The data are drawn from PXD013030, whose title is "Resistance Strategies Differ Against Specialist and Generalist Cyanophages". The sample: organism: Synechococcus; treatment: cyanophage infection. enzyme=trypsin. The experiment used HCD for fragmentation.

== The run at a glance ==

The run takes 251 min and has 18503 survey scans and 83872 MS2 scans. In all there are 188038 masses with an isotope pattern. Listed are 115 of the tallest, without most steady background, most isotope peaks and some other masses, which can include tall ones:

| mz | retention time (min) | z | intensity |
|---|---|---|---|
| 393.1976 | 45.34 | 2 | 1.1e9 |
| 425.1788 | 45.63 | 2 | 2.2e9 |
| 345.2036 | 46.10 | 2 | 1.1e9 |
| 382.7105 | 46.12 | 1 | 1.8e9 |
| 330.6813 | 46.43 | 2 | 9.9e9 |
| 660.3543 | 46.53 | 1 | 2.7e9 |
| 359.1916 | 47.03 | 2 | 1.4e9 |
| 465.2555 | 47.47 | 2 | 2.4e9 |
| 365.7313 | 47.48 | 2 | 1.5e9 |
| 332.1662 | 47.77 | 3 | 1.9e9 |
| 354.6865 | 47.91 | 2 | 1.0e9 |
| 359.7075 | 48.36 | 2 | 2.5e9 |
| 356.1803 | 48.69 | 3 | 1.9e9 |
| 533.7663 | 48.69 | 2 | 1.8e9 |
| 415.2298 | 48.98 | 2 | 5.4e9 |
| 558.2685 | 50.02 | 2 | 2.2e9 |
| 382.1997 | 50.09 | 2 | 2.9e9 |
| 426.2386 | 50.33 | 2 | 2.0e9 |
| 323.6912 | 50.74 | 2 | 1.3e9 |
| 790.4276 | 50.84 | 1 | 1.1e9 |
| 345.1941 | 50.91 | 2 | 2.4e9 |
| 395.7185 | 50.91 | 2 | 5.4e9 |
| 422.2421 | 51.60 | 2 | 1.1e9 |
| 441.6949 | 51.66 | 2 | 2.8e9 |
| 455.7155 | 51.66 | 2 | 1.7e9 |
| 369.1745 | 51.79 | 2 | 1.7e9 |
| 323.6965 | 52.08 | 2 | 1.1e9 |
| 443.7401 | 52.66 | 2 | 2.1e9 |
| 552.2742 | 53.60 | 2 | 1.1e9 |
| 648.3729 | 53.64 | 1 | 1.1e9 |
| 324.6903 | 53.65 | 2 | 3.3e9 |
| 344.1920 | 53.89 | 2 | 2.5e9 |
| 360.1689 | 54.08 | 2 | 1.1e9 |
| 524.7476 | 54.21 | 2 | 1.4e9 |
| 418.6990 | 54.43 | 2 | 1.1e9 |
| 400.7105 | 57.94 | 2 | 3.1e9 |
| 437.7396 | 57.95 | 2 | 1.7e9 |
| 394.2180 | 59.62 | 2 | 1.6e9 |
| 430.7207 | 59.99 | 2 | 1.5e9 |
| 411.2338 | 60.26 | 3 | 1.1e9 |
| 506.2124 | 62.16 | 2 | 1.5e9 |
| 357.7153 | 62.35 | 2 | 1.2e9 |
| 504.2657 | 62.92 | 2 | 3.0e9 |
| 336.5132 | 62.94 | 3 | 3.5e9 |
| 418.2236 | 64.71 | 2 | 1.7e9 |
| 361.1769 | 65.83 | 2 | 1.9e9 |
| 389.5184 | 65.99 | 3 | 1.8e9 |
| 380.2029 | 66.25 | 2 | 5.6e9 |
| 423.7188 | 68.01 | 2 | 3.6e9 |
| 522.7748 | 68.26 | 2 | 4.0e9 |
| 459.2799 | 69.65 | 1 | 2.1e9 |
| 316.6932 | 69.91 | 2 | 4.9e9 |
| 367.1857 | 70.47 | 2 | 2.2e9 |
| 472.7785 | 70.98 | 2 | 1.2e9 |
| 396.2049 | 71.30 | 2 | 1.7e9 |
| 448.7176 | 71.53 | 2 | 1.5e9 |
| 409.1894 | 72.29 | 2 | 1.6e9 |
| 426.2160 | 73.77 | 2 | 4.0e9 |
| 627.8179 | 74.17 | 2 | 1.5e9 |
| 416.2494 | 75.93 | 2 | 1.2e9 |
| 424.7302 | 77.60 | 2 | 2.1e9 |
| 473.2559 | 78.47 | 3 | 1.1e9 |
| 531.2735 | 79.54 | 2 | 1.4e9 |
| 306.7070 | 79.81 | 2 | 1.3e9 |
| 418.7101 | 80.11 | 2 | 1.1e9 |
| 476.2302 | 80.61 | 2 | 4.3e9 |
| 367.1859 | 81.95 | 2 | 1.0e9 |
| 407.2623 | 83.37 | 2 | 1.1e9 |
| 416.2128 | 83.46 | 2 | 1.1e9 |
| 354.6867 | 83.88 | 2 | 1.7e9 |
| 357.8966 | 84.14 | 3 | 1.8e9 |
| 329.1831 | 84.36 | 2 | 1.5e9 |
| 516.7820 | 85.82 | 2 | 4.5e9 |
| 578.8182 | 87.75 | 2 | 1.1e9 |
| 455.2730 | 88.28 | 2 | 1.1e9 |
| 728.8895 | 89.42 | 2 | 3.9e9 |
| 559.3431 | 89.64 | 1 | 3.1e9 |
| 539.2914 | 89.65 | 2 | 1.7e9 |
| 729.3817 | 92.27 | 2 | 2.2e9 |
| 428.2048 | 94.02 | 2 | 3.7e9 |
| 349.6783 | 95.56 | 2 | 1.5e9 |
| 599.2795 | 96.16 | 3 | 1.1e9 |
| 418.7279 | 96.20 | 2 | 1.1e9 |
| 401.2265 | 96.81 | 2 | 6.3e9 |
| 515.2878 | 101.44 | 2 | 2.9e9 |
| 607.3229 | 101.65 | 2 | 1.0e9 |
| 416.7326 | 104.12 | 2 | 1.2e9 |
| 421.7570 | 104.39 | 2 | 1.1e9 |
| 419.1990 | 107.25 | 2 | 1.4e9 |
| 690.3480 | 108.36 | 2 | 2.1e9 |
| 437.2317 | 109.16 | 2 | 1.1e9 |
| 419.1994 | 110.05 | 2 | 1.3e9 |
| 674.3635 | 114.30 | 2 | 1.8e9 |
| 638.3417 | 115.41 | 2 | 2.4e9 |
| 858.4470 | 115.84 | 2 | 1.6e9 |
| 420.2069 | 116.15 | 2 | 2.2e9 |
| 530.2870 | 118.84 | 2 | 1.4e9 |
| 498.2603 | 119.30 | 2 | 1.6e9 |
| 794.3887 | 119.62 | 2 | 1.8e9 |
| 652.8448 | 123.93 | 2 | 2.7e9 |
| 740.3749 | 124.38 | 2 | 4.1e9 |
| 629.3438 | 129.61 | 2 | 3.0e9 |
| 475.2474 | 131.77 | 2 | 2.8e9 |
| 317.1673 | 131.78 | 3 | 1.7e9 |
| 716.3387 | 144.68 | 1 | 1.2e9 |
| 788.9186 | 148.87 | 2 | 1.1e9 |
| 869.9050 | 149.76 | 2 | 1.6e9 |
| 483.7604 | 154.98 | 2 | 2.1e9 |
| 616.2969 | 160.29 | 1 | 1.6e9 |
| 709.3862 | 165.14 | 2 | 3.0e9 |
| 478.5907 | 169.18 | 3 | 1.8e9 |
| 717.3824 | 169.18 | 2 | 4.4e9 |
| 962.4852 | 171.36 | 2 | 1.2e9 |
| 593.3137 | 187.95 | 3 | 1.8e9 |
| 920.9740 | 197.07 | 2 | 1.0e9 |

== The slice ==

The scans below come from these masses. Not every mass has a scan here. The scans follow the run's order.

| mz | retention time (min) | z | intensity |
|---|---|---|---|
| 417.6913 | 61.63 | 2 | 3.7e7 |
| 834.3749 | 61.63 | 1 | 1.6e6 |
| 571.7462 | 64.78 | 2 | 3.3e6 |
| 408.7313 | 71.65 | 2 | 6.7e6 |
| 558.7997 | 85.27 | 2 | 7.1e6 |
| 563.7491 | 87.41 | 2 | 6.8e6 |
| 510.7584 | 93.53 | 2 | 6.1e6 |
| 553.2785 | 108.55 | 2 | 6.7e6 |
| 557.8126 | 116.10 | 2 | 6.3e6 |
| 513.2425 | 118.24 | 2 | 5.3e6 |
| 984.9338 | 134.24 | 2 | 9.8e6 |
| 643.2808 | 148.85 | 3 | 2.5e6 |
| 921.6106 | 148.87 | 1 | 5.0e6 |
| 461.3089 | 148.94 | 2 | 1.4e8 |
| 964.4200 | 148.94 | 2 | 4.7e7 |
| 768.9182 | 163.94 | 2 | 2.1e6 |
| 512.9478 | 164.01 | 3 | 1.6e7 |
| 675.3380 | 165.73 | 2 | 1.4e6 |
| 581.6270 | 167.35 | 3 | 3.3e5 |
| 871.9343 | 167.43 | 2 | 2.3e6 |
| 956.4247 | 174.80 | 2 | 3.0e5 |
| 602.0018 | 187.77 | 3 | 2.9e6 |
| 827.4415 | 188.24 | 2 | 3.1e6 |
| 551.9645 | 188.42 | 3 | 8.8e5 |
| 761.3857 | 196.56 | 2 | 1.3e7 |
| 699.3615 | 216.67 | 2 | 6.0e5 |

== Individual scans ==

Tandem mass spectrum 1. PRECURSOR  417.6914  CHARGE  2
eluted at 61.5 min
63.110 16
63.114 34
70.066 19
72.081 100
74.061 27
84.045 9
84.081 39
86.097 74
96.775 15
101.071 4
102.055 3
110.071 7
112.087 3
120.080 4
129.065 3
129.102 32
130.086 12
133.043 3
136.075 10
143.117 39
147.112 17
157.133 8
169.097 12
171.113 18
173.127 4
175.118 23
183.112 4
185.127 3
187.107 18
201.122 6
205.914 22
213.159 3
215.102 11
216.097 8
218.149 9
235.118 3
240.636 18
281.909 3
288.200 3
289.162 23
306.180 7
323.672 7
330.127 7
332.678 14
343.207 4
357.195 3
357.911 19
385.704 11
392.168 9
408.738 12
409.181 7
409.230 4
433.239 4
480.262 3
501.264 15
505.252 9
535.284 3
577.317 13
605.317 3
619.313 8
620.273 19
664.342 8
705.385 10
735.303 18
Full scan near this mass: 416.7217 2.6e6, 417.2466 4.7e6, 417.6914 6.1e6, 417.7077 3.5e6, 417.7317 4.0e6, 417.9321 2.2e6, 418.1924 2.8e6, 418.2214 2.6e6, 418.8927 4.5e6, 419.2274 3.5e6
Marked peaks: y1 = 175.118; y3 = 392.168; y4 = 505.252; y5 = 620.273; y6 = 735.303; b2 = 215.102; b3 = 330.127; a2 = 187.107; p-NH3^2 = 409.181; immonium V = 72.081; immonium L/I = 86.097; immonium R-NH3 = 112.087; immonium C(cam) = 133.043
Putative peptide: VDDLC(+57.02)GR
Estimated confidence: high

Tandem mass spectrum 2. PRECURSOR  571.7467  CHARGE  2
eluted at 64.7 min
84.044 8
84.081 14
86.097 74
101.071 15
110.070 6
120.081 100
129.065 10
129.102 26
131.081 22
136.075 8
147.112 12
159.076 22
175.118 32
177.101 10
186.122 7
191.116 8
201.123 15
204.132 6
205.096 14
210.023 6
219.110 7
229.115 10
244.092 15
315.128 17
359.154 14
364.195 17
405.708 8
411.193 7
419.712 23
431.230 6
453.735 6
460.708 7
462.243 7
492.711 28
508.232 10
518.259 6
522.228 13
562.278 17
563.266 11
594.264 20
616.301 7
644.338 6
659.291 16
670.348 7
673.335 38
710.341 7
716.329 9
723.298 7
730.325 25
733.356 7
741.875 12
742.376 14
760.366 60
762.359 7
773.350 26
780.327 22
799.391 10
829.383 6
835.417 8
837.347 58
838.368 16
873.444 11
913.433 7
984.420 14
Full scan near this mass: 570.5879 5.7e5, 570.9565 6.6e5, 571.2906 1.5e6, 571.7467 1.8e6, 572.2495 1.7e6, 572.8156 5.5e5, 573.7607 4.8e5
Marked peaks: y1 = 175.118; y5 = 594.264; y7 = 780.327; y8 = 837.347; y9 = 984.420; y9^2 = 492.711; b2 = 159.076; y7-CH4SO = 716.329; y8-CH4SO = 773.350; a2 = 131.081; int(GGE) = 244.092; immonium E-H2O = 84.044; immonium F = 120.081
Putative peptide: SAFGGESM(+15.99)ANR
Estimated confidence: high

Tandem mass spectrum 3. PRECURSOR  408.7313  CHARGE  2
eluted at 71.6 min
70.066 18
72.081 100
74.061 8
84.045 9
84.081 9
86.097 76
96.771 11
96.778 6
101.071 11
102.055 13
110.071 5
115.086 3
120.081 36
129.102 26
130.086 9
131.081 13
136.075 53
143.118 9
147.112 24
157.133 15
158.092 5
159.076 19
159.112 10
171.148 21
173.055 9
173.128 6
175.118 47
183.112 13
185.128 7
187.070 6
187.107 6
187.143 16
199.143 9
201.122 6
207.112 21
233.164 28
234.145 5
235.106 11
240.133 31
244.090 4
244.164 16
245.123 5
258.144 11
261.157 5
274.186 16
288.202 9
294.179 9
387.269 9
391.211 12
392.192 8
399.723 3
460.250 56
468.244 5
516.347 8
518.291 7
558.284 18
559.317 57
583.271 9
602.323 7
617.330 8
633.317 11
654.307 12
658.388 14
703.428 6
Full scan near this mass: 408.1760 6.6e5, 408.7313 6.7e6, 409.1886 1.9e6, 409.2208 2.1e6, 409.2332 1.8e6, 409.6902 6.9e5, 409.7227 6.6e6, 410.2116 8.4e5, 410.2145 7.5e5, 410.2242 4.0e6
Marked peaks: y1 = 175.118; y2 = 274.186; y4 = 460.250; y5 = 559.317; y6 = 658.388; b2 = 159.076; b3 = 258.144; y1-NH3 = 158.092; b3-H2O = 240.133; a2 = 131.081; p-H2O^2 = 399.723; immonium V = 72.081; immonium E-H2O = 84.045; immonium E = 102.055
Putative peptide: ASVVGEVR
Estimated confidence: medium

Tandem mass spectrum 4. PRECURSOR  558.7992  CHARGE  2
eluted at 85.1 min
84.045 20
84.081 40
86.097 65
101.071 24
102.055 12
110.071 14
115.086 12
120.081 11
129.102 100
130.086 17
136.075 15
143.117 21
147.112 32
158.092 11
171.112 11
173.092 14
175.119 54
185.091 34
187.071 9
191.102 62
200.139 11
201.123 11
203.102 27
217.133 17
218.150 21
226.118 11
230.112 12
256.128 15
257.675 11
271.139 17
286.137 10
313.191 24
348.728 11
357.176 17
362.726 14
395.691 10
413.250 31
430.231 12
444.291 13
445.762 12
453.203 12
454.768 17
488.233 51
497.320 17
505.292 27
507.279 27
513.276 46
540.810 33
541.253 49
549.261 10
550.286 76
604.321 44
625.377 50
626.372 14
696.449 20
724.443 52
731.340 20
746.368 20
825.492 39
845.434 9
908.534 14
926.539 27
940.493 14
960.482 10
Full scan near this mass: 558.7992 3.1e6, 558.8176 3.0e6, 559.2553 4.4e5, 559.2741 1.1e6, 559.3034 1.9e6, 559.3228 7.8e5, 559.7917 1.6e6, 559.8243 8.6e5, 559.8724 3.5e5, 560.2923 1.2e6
Marked peaks: y1 = 175.119; y5 = 604.321; y8 = 960.482; b4 = 513.276; b5 = 626.372; y1-NH3 = 158.092; p-NH3^2 = 550.286; int(DIG) = 286.137; int(LQD) = 357.176; immonium Q-NH3 = 84.045; immonium L/I = 86.097; immonium Q = 101.071
Putative peptide: RLQDIGC(+57.02)VR
Estimated confidence: high

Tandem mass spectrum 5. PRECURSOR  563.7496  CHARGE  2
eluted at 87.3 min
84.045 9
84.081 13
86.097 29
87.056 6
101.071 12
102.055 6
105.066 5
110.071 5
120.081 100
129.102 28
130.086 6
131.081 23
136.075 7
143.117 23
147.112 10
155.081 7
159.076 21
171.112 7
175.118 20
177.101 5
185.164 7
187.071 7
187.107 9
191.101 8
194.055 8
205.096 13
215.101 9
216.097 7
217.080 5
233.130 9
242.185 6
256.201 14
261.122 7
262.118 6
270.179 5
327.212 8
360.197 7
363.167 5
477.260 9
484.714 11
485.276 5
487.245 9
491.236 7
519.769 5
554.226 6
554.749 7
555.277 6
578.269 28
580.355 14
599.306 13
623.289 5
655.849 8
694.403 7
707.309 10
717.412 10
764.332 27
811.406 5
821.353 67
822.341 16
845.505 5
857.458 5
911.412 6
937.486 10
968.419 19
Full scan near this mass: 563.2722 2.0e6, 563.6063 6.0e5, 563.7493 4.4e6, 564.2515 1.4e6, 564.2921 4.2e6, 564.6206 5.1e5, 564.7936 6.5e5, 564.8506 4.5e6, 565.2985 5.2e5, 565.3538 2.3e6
Compared with scan 2, this peptide measures about 15.99 Da lighter. The peaks in common include that scan's b2 and y1. Shifted by that mass, divided by the ion's charge: scan 2's y5 to 578.269, y7 to 764.332, y8 to 821.353, y9 to 968.419, y9^2 to 484.714.
Marked peaks: y1 = 175.118; y3 = 360.197; y4 = 491.236; y5 = 578.269; y6 = 707.309; y7 = 764.332; y8 = 821.353; y9 = 968.419; y9^2 = 484.714; b2 = 159.076; b4 = 363.167; a2 = 131.081; p-H2O^2 = 554.749; int(FG-CO) = 177.101; int(GE) = 187.071; int(FG) = 205.096; int(ES) = 217.080; int(FGG) = 262.118; immonium E-H2O = 84.045; immonium N = 87.056; immonium E = 102.055; immonium F = 120.081
Putative peptide: SAFGGESMANR
Estimated confidence: high

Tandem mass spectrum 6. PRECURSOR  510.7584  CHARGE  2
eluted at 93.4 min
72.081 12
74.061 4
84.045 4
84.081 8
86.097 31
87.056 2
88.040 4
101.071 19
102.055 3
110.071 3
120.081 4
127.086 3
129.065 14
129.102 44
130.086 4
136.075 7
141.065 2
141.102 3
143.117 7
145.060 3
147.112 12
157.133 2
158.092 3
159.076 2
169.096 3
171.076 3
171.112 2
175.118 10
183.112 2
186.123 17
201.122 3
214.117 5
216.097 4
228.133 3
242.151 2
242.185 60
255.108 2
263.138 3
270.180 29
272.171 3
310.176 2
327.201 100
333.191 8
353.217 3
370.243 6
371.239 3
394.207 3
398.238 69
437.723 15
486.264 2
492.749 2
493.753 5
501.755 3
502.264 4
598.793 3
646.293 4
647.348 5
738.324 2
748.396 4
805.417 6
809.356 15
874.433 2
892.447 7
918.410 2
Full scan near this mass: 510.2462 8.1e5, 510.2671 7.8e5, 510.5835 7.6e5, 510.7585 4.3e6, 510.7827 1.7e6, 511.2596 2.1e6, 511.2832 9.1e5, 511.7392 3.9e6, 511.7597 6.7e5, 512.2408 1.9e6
Marked peaks: y1 = 147.112; y2 = 333.191; y5 = 647.348; y6 = 748.396; y7 = 805.417; y8 = 892.447; b2 = 129.065; b3 = 216.097; y1-H2O = 129.102; y1-NH3 = 130.086; y7-H2O^2 = 394.207; y8-H2O = 874.433; y8-H2O^2 = 437.723; b4-H2O = 255.108; a2 = 101.071; p-H2O^2 = 501.755; immonium T = 74.061; immonium K-NH3 = 84.081; immonium L/I = 86.097; immonium N = 87.056
Putative peptide: GASGTSNIWK
Estimated confidence: high
Probable second peptide in the scan: NVYC(+57.02)DVPR (2+), giving y1 = 175.118; b2 = 214.117; y2 = 272.171; y3 = 371.239; y4 = 486.264; y5 = 646.293; y6 = 809.356

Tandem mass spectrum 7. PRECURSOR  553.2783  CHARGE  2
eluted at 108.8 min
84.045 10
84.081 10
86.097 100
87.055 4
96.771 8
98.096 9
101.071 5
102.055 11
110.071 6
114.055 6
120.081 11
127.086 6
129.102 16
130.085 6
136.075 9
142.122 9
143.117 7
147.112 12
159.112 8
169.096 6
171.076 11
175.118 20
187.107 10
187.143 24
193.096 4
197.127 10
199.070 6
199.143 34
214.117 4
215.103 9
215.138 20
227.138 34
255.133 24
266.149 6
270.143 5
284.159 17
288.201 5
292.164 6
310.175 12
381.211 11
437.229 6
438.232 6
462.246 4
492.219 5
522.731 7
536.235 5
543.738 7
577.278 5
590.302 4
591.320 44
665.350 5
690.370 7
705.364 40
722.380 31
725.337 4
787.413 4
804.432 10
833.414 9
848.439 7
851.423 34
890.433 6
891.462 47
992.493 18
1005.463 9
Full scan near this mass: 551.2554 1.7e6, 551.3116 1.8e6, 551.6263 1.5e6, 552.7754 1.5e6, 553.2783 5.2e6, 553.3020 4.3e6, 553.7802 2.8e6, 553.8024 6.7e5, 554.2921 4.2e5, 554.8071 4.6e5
Marked peaks: y1 = 147.112; y4 = 462.246; y5 = 577.278; y6 = 690.370; y8 = 890.433; y9 = 1005.463; b2 = 215.103; y1-H2O = 129.102; y1-NH3 = 130.085; a2 = 187.107; immonium E-H2O = 84.045; immonium K-NH3 = 84.081; immonium L/I = 86.097; immonium E = 102.055
Putative peptide: VDAELDDSLK via the M+1 peak
Estimated confidence: medium

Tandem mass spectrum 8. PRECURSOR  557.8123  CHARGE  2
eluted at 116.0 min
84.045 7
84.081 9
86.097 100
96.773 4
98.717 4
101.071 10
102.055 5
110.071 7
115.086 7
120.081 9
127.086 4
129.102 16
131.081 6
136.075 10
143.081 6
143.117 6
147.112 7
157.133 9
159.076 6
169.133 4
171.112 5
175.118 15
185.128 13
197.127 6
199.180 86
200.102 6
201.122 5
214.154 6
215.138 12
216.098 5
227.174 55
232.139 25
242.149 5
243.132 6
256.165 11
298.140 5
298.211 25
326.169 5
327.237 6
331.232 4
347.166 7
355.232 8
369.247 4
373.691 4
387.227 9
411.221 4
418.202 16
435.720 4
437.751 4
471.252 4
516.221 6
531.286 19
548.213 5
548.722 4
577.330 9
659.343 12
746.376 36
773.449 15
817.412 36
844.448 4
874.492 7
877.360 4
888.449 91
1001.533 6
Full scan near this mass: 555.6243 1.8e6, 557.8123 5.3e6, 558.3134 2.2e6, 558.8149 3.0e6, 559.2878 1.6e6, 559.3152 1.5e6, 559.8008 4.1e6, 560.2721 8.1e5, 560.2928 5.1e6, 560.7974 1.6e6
Marked peaks: y1 = 175.118; y2 = 232.139; y3 = 347.166; y4 = 418.202; y5 = 531.286; y6 = 659.343; y7 = 746.376; y7^2 = 373.691; y8 = 817.412; y9 = 888.449; y10 = 1001.533; b2 = 227.174; b3 = 298.211; b4 = 369.247; y9-H2O^2 = 435.720; a2 = 199.180; int(AA-CO) = 115.086; int(AS-CO) = 131.081; int(AA) = 143.081; int(LA-CO) = 157.133; int(AS) = 159.076; int(LA) = 185.128; int(QL-CO) = 214.154; int(SQ) = 216.098; int(QL) = 242.149; int(LAA) = 256.165; immonium Q-NH3 = 84.045; immonium L/I = 86.097; immonium Q = 101.071
Putative peptide: LLAASQLADGR
Estimated confidence: high

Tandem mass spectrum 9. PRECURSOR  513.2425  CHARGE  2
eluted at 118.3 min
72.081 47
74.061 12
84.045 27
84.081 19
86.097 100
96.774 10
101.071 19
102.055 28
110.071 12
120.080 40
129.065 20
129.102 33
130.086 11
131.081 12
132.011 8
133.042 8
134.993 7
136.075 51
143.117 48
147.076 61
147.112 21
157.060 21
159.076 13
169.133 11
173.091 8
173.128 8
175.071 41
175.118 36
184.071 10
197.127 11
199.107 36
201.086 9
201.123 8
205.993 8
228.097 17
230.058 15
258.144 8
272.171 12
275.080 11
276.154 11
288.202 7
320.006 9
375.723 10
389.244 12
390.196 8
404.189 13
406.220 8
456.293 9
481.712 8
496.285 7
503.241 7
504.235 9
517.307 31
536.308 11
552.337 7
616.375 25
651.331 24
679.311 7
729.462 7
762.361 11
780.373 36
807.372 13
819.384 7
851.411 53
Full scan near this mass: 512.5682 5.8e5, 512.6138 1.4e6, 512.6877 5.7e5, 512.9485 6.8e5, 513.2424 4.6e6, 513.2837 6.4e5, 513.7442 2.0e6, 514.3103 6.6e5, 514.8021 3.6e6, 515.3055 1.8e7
Marked peaks: y1 = 147.112; y2 = 276.154; y4 = 536.308; y5 = 651.331; y6 = 780.373; y7 = 851.411; b2 = 175.071; y1-H2O = 129.102; y1-NH3 = 130.086; y2-H2O = 258.144; y6-H2O = 762.361; b2-H2O = 157.060; b3-H2O = 228.097; a2 = 147.076; p-H2O^2 = 504.235; immonium E-H2O = 84.045; immonium K-NH3 = 84.081; immonium L/I = 86.097; immonium E = 102.055; immonium F = 120.080
Putative peptide: SSAEDFLEK
Estimated confidence: high

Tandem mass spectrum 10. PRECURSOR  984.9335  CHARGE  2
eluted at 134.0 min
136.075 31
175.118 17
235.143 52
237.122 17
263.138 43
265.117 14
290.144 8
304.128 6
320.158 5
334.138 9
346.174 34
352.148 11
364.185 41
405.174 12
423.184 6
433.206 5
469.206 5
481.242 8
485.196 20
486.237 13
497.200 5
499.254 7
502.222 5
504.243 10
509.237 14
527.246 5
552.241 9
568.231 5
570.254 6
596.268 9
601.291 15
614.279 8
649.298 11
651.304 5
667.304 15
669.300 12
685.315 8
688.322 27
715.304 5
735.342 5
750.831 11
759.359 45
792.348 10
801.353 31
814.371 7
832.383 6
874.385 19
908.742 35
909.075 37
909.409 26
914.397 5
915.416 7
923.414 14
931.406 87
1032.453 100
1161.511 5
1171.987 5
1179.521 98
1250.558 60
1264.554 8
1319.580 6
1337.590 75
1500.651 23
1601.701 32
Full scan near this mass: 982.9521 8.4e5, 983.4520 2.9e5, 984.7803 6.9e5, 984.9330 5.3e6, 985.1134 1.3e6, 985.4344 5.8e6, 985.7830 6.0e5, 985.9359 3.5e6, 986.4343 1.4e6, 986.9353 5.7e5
Marked peaks: y1 = 175.118; y2 = 290.144; y5 = 649.298; b2 = 263.138; b3 = 364.185; b4 = 527.246; b5 = 614.279; b6 = 685.315; b7 = 832.383; b3-H2O = 346.174; b4-H2O = 509.237; b5-H2O = 596.268; b6-H2O = 667.304; b7-H2O = 814.371; b8-H2O = 915.416; a2 = 235.143; a4 = 499.254; int(AFT) = 320.158; int(TYS-H2O) = 334.138; int(TYS) = 352.148; int(TYSA) = 423.184; int(YSAF) = 469.206; immonium Y = 136.075
Putative peptide: YVTYSAFTGD(+57.02)ASVMEDR
Estimated confidence: low
Alternative assignments: YVTYSAFTGDASVM(+57.02)EDR - very low; YVTYSAFTGDASVME(+57.02)DR - very low
Localization is not certain.

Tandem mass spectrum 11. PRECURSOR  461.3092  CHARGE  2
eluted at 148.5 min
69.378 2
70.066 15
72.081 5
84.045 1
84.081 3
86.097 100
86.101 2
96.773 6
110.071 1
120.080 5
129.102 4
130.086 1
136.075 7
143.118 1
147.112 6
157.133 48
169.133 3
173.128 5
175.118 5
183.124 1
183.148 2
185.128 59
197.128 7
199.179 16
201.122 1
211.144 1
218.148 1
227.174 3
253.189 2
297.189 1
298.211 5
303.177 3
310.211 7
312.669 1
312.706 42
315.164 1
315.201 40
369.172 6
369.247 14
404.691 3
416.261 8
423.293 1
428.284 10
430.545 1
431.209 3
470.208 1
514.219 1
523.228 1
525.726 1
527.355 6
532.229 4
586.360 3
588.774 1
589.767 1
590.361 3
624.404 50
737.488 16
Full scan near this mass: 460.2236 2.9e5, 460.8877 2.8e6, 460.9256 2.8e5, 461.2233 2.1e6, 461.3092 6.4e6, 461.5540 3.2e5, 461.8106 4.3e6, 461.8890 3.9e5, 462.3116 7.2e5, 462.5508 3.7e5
Marked peaks: y1 = 147.112; y2 = 218.148; y3 = 315.201; y4 = 428.284; y5 = 527.355; y6 = 624.404; y6^2 = 312.706; y7 = 737.488; y7^2 = 369.247; b2 = 185.128; b3 = 298.211; y1-H2O = 129.102; y1-NH3 = 130.086; y2-NH3 = 201.122; y3-H2O = 297.189; a2 = 157.133; int(PV-CO) = 169.133; int(LP-CO) = 183.148; int(PV) = 197.128; int(IL-CO) = 199.179; int(LP) = 211.144; int(IL) = 227.174; int(LPV) = 310.211; int(ILPV) = 423.293; immonium P = 70.066; immonium V = 72.081; immonium K-NH3 = 84.081; immonium L/I = 86.097
Putative peptide: AILPVLPAK
Estimated confidence: high

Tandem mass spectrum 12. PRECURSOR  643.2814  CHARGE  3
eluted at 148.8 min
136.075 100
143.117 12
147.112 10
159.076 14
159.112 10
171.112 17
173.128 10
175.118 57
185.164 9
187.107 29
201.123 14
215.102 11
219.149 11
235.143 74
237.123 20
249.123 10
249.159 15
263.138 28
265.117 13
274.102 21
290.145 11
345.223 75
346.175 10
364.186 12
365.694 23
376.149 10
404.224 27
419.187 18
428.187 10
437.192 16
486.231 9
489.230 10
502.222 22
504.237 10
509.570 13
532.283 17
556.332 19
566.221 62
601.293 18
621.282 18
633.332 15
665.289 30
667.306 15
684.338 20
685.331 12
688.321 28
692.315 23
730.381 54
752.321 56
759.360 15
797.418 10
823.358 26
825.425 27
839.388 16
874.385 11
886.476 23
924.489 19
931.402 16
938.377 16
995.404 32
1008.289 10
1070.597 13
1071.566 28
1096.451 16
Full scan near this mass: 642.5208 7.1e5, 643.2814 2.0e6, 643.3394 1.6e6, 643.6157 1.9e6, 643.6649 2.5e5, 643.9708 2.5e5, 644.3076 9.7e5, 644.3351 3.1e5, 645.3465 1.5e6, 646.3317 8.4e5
Marked peaks: y1 = 175.118; y2 = 290.145; y3 = 419.187; y4 = 566.221; y5 = 665.289; y6 = 752.321; y7 = 823.358; y8 = 938.377; y9 = 995.404; y10 = 1096.451; b2 = 263.138; b3 = 364.186; y4-CH4SO = 502.222; y5-CH4SO = 601.293; y6-CH4SO = 688.321; y7-CH4SO = 759.360; y8-CH4SO = 874.385; y9-CH4SO = 931.402; b3-H2O = 346.175; b6-H2O = 667.306; a2 = 235.143; int(SA) = 159.076; int(SV-CO) = 159.112; int(VT-CO) = 173.128; int(SV) = 187.107; int(VT) = 201.123; int(TY-CO) = 237.123; int(FT) = 249.123; int(TY) = 265.117; int(TGD) = 274.102; int(VM(+15.99)E) = 376.149; immonium Y = 136.075
Putative peptide: YVTYSAFTGDASVM(+15.99)EDR
Estimated confidence: high

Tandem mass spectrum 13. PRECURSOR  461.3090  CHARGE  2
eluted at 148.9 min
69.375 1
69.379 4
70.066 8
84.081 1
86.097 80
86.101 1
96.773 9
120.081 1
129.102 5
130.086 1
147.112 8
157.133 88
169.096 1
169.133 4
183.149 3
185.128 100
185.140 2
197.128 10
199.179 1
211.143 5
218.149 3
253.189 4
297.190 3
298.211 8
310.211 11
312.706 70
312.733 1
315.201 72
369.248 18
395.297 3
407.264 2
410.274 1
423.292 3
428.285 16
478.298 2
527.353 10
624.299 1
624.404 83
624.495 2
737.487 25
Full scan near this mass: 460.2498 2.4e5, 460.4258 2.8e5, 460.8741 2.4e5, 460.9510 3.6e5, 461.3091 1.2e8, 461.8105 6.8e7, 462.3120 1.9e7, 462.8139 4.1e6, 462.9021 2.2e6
Same precursor as scan 11 and at about the same time. Shared peaks include that scan's y2, y3, y4, y5, y6, y6^2, y7 and y7^2.
Marked peaks: y1 = 147.112; y2 = 218.149; y3 = 315.201; y4 = 428.285; y5 = 527.353; y6 = 624.404; y6^2 = 312.706; y7 = 737.487; y7^2 = 369.248; b2 = 185.128; b3 = 298.211; y1-H2O = 129.102; y1-NH3 = 130.086; y3-H2O = 297.190; y4-H2O = 410.274; a2 = 157.133; int(PA) = 169.096; int(PV-CO) = 169.133; int(LP-CO) = 183.149; int(PV) = 197.128; int(LP) = 211.143; int(LPV) = 310.211; int(PVLP) = 407.264; int(ILPV) = 423.292; int(PVLPA) = 478.298; immonium P = 70.066; immonium K-NH3 = 84.081; immonium L/I = 86.097
Putative peptide: AILPVLPAK
Estimated confidence: high

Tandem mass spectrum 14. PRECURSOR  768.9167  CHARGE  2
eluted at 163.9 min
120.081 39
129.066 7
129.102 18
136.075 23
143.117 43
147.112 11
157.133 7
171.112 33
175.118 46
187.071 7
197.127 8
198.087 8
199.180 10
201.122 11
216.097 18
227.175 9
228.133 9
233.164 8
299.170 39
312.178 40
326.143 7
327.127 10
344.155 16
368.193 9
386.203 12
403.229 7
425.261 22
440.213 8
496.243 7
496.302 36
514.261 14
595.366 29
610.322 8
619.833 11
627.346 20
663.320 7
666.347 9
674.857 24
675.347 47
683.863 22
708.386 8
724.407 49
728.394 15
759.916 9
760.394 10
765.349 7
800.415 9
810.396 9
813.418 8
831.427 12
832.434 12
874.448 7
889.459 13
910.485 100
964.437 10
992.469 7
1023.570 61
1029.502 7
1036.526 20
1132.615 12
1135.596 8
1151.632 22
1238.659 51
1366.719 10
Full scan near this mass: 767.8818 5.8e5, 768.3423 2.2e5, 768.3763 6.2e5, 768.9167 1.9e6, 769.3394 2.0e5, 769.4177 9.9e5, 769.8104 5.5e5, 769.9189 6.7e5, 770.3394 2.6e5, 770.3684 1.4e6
Marked peaks: y1 = 175.118; y2 = 312.178; y3 = 425.261; y4 = 496.302; y5 = 595.366; y6 = 724.407; y7 = 910.485; y8 = 1023.570; y9 = 1151.632; y10 = 1238.659; y10^2 = 619.833; y11 = 1366.719; y11^2 = 683.863; b2 = 171.112; b3 = 299.170; b4 = 386.203; b5 = 514.261; b6 = 627.346; b7 = 813.418; y11-H2O^2 = 674.857; y11-NH3^2 = 675.347; b4-H2O = 368.193; b6-NH3 = 610.322; a2 = 143.117; p-H2O^2 = 759.916; p-NH3^2 = 760.394; int(QS-H2O) = 198.087; int(QS) = 216.097; int(VQ) = 228.133; int(QSQ-H2O) = 326.143; int(QSQ) = 344.155
Putative peptide: AVQSQLWEVAIHR
Estimated confidence: high

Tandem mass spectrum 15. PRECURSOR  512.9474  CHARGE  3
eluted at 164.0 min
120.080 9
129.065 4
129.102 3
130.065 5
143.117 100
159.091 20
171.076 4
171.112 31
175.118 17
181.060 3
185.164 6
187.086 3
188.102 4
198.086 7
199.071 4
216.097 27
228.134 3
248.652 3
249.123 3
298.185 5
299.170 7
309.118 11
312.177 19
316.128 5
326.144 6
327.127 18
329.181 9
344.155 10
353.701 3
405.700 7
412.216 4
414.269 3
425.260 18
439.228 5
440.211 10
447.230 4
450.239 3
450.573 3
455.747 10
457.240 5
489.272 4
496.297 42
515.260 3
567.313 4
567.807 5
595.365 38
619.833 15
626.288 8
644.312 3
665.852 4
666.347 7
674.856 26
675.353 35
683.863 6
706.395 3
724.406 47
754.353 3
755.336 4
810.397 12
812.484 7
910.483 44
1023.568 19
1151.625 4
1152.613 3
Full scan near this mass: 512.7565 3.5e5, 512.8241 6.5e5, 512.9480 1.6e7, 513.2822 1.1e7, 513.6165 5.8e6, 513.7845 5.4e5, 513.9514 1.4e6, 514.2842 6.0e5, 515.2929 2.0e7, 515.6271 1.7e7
The same neutral mass as scan 14, at another charge and at about the same time. Shared peaks include that scan's y4, y5, y6, y7, y8, y9, y10^2 and y11^2.
Marked peaks: y1 = 175.118; y2 = 312.177; y3 = 425.260; y4 = 496.297; y4^2 = 248.652; y5 = 595.365; y5^2 = 298.185; y6 = 724.406; y7 = 910.483; y7^2 = 455.747; y8 = 1023.568; y9 = 1151.625; y10^2 = 619.833; y11^2 = 683.863; b2 = 171.112; b3 = 299.170; y6-H2O = 706.395; y6-H2O^2 = 353.701; y7-NH3^2 = 447.230; y9-H2O^2 = 567.313; y9-NH3^2 = 567.807; y11-H2O^2 = 674.856; y11-NH3^2 = 675.353; a2 = 143.117; int(QS-CO) = 188.102; int(QS-H2O) = 198.086; int(QS) = 216.097; int(VQ) = 228.134; int(WE) = 316.128; int(QSQ-H2O) = 326.144; int(SQL) = 329.181; int(QSQ) = 344.155; int(QSQL) = 457.240; int(SQLW) = 515.260; immonium W = 159.091
Putative peptide: AVQSQLWEVAIHR
Estimated confidence: high

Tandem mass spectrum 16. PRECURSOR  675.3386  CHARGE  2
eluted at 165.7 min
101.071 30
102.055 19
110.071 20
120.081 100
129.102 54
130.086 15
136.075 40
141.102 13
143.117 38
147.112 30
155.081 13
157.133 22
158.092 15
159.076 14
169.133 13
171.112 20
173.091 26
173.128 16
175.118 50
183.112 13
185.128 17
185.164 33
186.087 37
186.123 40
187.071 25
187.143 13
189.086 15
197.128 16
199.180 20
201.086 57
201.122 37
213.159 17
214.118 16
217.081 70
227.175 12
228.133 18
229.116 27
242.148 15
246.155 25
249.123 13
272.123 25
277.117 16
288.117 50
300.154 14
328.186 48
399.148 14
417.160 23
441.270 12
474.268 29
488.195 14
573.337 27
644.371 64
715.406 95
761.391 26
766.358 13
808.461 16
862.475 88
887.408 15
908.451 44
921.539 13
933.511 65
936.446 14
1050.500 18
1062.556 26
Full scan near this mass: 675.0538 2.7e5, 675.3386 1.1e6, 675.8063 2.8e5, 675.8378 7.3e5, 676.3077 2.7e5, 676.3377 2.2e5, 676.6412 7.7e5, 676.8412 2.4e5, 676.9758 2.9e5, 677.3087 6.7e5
Marked peaks: y1 = 175.118; y2 = 246.155; y4 = 474.268; y5 = 573.337; y6 = 644.371; y7 = 715.406; y8 = 862.475; y9 = 933.511; y10 = 1062.556; b2 = 217.081; b3 = 288.117; b4 = 417.160; b5 = 488.195; y1-NH3 = 158.092; b4-H2O = 399.148; a2 = 189.086; int(AV-CO) = 143.117; int(DA-CO) = 159.076; int(AV) = 171.112; int(AE-CO) = 173.091; int(DA) = 187.071; int(AE) = 201.086; int(VE-CO) = 201.122; int(VE) = 229.116; int(AAV) = 242.148; int(AEA) = 272.123; int(VEA) = 300.154; int(VVE) = 328.186; immonium E = 102.055; immonium F = 120.081
Putative peptide: TDAEAFAAVVEAR
Estimated confidence: high

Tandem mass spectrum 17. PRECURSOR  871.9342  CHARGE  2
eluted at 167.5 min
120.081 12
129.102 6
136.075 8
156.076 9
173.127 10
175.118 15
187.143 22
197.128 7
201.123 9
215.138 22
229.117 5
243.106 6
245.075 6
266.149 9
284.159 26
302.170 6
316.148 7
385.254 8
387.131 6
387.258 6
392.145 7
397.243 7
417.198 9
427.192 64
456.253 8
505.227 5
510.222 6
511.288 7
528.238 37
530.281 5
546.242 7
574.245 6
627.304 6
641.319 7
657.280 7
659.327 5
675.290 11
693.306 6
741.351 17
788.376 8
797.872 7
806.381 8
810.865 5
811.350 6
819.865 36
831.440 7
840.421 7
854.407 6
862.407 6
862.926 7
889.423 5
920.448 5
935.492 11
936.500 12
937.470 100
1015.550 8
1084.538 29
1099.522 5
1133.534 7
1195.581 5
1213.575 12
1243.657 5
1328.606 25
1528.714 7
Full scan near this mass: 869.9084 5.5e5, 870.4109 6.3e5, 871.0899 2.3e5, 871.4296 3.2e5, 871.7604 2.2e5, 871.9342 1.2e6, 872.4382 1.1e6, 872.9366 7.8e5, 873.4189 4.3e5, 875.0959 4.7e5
Marked peaks: y1 = 156.076; y2 = 243.106; y4 = 427.192; y5 = 528.238; y6 = 627.304; y7 = 741.351; y8 = 840.421; y9 = 937.470; y10 = 1084.538; y11 = 1213.575; y12 = 1328.606; y14 = 1528.714; b2 = 215.138; b3 = 302.170; b5 = 530.281; b6 = 659.327; b7 = 806.381; y5-H2O = 510.222; y9-NH3 = 920.448; y11-H2O = 1195.581; b2-H2O = 197.128; b3-H2O = 284.159; b4-H2O = 397.243; b6-H2O = 641.319; b7-H2O = 788.376; b10-NH3 = 1099.522; a2 = 187.143; p-H2O^2 = 862.926; int(SI-CO) = 173.127; int(SI) = 201.123; int(ID) = 229.117; int(DE) = 245.075; int(SID) = 316.148; int(DEF) = 392.145; int(TSID) = 417.198; int(IDEF) = 505.227; int(PVNVT) = 511.288; immonium F = 120.081
Putative peptide: ITSIDEFPVNVTPSSH
Estimated confidence: high

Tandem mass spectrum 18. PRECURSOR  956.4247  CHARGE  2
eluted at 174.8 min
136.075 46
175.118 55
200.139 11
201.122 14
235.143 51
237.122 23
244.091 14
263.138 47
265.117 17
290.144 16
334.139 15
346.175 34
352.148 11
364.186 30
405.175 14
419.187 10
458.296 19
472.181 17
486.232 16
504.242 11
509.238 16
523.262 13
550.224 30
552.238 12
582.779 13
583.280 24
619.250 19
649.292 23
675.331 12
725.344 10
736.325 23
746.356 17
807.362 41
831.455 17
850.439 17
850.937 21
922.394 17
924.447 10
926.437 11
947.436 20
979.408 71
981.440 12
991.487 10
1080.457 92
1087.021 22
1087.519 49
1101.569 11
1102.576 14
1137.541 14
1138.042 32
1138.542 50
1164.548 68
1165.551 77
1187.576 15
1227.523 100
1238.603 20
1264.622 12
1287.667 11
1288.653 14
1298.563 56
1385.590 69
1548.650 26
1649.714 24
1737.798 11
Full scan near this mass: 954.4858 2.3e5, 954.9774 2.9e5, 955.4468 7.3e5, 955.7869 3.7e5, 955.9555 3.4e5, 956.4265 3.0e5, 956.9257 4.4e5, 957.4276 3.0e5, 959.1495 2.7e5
Relative to scan 12, the neutral mass is about 15.99 Da lighter. Shared peaks include scan 12's b2, b3, y1, y2 and y3. Moved by the same mass: scan 12's y4 to 550.224, y5 to 649.292, y6 to 736.325, y7 to 807.362, y8 to 922.394.
Marked peaks: y1 = 175.118; y2 = 290.144; y3 = 419.187; y4 = 550.224; y5 = 649.292; y6 = 736.325; y7 = 807.362; y8 = 922.394; y9 = 979.408; y10 = 1080.457; y11 = 1227.523; y12 = 1298.563; y13 = 1385.590; y14 = 1548.650; y15 = 1649.714; b2 = 263.138; b3 = 364.186; b3-H2O = 346.175; b4-H2O = 509.238; a2 = 235.143; int(VT) = 201.122; int(TY-CO) = 237.122; int(GDA) = 244.091; int(TY) = 265.117; int(TYS-H2O) = 334.139; int(TYS) = 352.148; immonium Y = 136.075
Putative peptide: YVTYSAFTGDASVMEDR
Estimated confidence: high

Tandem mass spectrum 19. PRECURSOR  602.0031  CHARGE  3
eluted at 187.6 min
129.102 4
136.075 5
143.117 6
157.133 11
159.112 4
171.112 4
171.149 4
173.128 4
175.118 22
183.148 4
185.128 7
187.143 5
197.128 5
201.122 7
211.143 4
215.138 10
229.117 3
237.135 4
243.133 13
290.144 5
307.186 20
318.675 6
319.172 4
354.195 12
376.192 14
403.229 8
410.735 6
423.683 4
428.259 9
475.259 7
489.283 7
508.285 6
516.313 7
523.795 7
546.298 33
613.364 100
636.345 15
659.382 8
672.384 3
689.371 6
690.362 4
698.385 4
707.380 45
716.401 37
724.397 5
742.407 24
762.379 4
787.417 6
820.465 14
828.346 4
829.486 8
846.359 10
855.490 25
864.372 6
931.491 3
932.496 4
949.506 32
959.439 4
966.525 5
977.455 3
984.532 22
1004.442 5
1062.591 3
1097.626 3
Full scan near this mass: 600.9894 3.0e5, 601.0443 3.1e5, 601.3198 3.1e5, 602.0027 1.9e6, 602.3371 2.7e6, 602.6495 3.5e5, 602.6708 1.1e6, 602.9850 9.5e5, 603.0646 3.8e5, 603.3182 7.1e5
Marked peaks: y1 = 175.118; y2 = 290.144; y3 = 403.229; y4 = 516.313; y5 = 613.364; y5^2 = 307.186; y6 = 742.407; y7 = 855.490; y8 = 984.532; y9 = 1097.626; b2 = 237.135; b5 = 508.285; b6 = 636.345; b6^2 = 318.675; b7 = 707.380; b7^2 = 354.195; b8 = 820.465; b8^2 = 410.735; b9 = 949.506; b9^2 = 475.259; b10 = 1062.591; y6-H2O = 724.397; y8-H2O = 966.525; b7-H2O = 689.371; b9-H2O = 931.491; int(VA-CO) = 143.117; int(AL-CO) = 157.133; int(VA) = 171.112; int(TV-CO) = 173.128; int(PL-CO) = 183.148; int(AL) = 185.128; int(TV) = 201.122; int(PL) = 211.143; int(LE-CO) = 215.138; int(LD) = 229.117; int(LE) = 243.133
Putative peptide: VHTVAQALELEPLLDR
Estimated confidence: high
Probable second peptide in the scan: SVM(+15.99)TEAGTALLGIGIGSGR (3+), giving y3 = 319.172; y4 = 376.192; y6 = 546.298; y7 = 659.382; y8 = 716.401; y9 = 829.486; b9 = 864.372; b10 = 977.455

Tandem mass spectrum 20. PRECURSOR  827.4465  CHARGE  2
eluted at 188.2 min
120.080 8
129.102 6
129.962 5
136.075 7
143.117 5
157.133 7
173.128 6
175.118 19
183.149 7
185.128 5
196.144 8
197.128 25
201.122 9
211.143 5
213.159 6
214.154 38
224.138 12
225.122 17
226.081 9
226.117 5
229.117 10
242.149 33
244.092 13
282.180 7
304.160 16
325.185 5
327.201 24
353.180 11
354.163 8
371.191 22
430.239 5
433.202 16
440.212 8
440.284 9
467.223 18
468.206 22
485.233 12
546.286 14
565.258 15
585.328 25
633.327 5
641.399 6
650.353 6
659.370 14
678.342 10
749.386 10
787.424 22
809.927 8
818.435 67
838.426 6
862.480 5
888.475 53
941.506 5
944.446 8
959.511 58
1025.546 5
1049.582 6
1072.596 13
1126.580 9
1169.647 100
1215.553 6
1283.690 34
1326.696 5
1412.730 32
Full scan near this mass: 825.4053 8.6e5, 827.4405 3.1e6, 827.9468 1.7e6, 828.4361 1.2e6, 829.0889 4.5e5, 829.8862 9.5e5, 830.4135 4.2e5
Marked peaks: y1 = 175.118; y2 = 304.160; y3 = 433.202; y4 = 546.286; y5 = 659.370; y6 = 787.424; y7 = 888.475; y8 = 959.511; y9 = 1072.596; y10 = 1169.647; y10^2 = 585.328; y11 = 1283.690; y12 = 1412.730; b2 = 242.149; b3 = 371.191; b4 = 485.233; y8-H2O = 941.506; b2-H2O = 224.138; b2-NH3 = 225.122; b3-H2O = 353.180; b3-NH3 = 354.163; b4-H2O = 467.223; b4-NH3 = 468.206; b5-NH3 = 565.258; b6-NH3 = 678.342; b7-NH3 = 749.386; a2 = 214.154; p-H2O^2 = 818.435; int(LA-CO) = 157.133; int(PL-CO) = 183.149; int(LA) = 185.128; int(PL) = 211.143; int(EN-H2O) = 226.081; int(EN) = 244.092; int(PLA) = 282.180; int(NPL) = 325.185
Putative peptide: QLENPLATQLLEER
Estimated confidence: high

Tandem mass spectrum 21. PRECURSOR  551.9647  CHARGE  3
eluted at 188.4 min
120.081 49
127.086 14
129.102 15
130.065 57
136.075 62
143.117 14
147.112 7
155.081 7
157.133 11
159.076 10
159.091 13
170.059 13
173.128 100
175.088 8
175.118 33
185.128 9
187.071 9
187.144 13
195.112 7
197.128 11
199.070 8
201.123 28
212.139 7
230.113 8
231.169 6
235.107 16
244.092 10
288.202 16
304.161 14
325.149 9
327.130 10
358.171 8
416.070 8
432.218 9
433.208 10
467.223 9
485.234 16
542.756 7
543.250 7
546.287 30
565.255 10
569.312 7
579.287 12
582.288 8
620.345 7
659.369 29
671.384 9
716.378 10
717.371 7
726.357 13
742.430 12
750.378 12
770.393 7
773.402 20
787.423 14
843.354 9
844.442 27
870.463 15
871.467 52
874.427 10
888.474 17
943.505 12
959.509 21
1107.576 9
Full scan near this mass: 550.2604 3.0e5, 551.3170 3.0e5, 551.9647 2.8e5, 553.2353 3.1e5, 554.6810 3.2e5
The same neutral mass as scan 20, in a different charge state and at about the same time. The peaks in common include scan 20's b4, y1, y2, y4, y5, y6, y7 and y8.
Marked peaks: y1 = 175.118; y2 = 304.161; y4 = 546.287; y5 = 659.369; y6 = 787.423; y7 = 888.474; y8 = 959.509; b4 = 485.234; b5 = 582.288; y6-NH3 = 770.393; y7-H2O = 870.463; b4-H2O = 467.223; b5-NH3 = 565.255
Putative peptide: QLENPLATQLLEER
Estimated confidence: high

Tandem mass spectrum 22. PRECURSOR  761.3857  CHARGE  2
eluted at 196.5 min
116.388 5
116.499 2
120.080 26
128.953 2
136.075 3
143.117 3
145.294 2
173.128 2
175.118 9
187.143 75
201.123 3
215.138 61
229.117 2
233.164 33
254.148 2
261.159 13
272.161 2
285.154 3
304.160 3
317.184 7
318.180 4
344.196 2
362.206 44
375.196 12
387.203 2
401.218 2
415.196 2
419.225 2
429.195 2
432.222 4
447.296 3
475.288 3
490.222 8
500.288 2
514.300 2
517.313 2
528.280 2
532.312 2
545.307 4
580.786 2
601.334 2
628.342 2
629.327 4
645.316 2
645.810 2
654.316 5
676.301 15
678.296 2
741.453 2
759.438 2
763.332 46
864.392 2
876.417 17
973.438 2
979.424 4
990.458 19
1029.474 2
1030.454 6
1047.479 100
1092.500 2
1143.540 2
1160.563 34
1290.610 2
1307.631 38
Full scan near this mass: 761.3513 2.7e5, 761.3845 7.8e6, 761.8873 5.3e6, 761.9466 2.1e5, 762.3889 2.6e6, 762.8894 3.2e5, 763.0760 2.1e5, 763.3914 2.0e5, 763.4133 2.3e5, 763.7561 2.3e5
Marked peaks: y1 = 175.118; y2 = 304.160; y3 = 375.196; y4 = 490.222; y5 = 676.301; y6 = 763.332; y7 = 876.417; y8 = 990.458; y9 = 1047.479; y10 = 1160.563; y10^2 = 580.786; y11 = 1307.631; y11^2 = 654.316; b2 = 215.138; b3 = 362.206; b4 = 475.288; b5 = 532.312; b7 = 759.438; y8-NH3 = 973.438; y9-H2O = 1029.474; y9-NH3 = 1030.454; y10-NH3 = 1143.540; y11-NH3 = 1290.610; y11-H2O^2 = 645.316; y11-NH3^2 = 645.810; b3-H2O = 344.196; b5-H2O = 514.300; b6-H2O = 628.342; b6-NH3 = 629.327; a2 = 187.143; a4 = 447.296; int(LS-CO) = 173.128; int(LS) = 201.123; int(IF-CO) = 233.164; int(IF) = 261.159; int(IGN) = 285.154; int(FIG) = 318.180; int(LSW) = 387.203; int(FIGN) = 432.222; immonium F = 120.080
Putative peptide: TIFIGNLSWDAER
Estimated confidence: high

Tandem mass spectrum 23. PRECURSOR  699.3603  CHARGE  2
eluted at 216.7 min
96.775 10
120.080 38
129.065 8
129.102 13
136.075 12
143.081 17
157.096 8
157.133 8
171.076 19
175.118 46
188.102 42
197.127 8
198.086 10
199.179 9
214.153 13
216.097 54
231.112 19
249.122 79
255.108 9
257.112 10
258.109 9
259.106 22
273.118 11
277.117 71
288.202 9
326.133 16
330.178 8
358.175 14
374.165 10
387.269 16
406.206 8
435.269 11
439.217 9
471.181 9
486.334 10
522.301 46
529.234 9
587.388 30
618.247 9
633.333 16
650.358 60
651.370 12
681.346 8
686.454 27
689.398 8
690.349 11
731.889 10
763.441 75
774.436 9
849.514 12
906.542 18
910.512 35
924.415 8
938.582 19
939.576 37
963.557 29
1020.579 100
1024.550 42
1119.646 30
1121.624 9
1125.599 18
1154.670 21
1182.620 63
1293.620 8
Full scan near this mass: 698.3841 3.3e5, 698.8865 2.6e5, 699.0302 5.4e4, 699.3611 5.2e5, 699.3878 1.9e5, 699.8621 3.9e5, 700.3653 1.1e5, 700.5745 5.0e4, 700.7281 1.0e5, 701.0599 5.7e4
Marked peaks: y1 = 175.118; y2 = 288.202; y3 = 435.269; y4 = 522.301; y5 = 650.358; y6 = 763.441; y7 = 910.512; y8 = 1024.550; y9 = 1125.599; y10 = 1182.620; b2 = 216.097; b3 = 273.118; b4 = 374.165; y5-NH3 = 633.333; b2-H2O = 198.086; b3-H2O = 255.108; b5-NH3 = 471.181; b6-NH3 = 618.247; a2 = 188.102; p-H2O^2 = 690.349; immonium F = 120.080
Putative peptide: NTGTNFLQSFLR
Estimated confidence: high
Probable second peptide in the scan: EFVGGGYVTVLVR (2+), giving b2 = 277.117; y3 = 387.269; y4 = 486.334; y5 = 587.388; y6 = 686.454; y7 = 849.514; y8 = 906.542; y9 = 963.557; y10 = 1020.579; y11 = 1119.646

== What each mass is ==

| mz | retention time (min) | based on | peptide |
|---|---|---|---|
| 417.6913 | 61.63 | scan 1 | VDDLC(+57.02)GR |
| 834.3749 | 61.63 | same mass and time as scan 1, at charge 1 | VDDLC(+57.02)GR |
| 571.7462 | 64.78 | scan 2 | SAFGGESM(+15.99)ANR |
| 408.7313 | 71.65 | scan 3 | ASVVGEVR (uncertain) |
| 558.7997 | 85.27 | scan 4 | RLQDIGC(+57.02)VR |
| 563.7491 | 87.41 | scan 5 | SAFGGESMANR |
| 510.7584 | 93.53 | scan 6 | GASGTSNIWK |
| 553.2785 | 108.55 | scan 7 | VDAELDDSLK via the M+1 peak (uncertain) |
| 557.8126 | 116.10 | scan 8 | LLAASQLADGR |
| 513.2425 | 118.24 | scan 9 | SSAEDFLEK |
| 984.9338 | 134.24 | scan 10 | YVTYSAFTGD(+57.02)ASVMEDR (uncertain) |
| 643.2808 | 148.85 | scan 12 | YVTYSAFTGDASVM(+15.99)EDR |
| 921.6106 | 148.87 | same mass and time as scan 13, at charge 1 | AILPVLPAK |
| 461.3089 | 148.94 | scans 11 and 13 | AILPVLPAK |
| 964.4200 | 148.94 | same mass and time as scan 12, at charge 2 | YVTYSAFTGDASVM(+15.99)EDR |
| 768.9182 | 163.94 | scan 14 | AVQSQLWEVAIHR |
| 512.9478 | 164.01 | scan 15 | AVQSQLWEVAIHR |
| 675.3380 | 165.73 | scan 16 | TDAEAFAAVVEAR |
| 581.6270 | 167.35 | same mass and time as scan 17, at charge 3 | ITSIDEFPVNVTPSSH |
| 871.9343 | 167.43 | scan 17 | ITSIDEFPVNVTPSSH |
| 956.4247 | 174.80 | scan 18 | YVTYSAFTGDASVMEDR |
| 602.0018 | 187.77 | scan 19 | VHTVAQALELEPLLDR |
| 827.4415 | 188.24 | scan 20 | QLENPLATQLLEER |
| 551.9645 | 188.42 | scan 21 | QLENPLATQLLEER |
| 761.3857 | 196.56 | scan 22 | TIFIGNLSWDAER |
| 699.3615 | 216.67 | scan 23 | NTGTNFLQSFLR |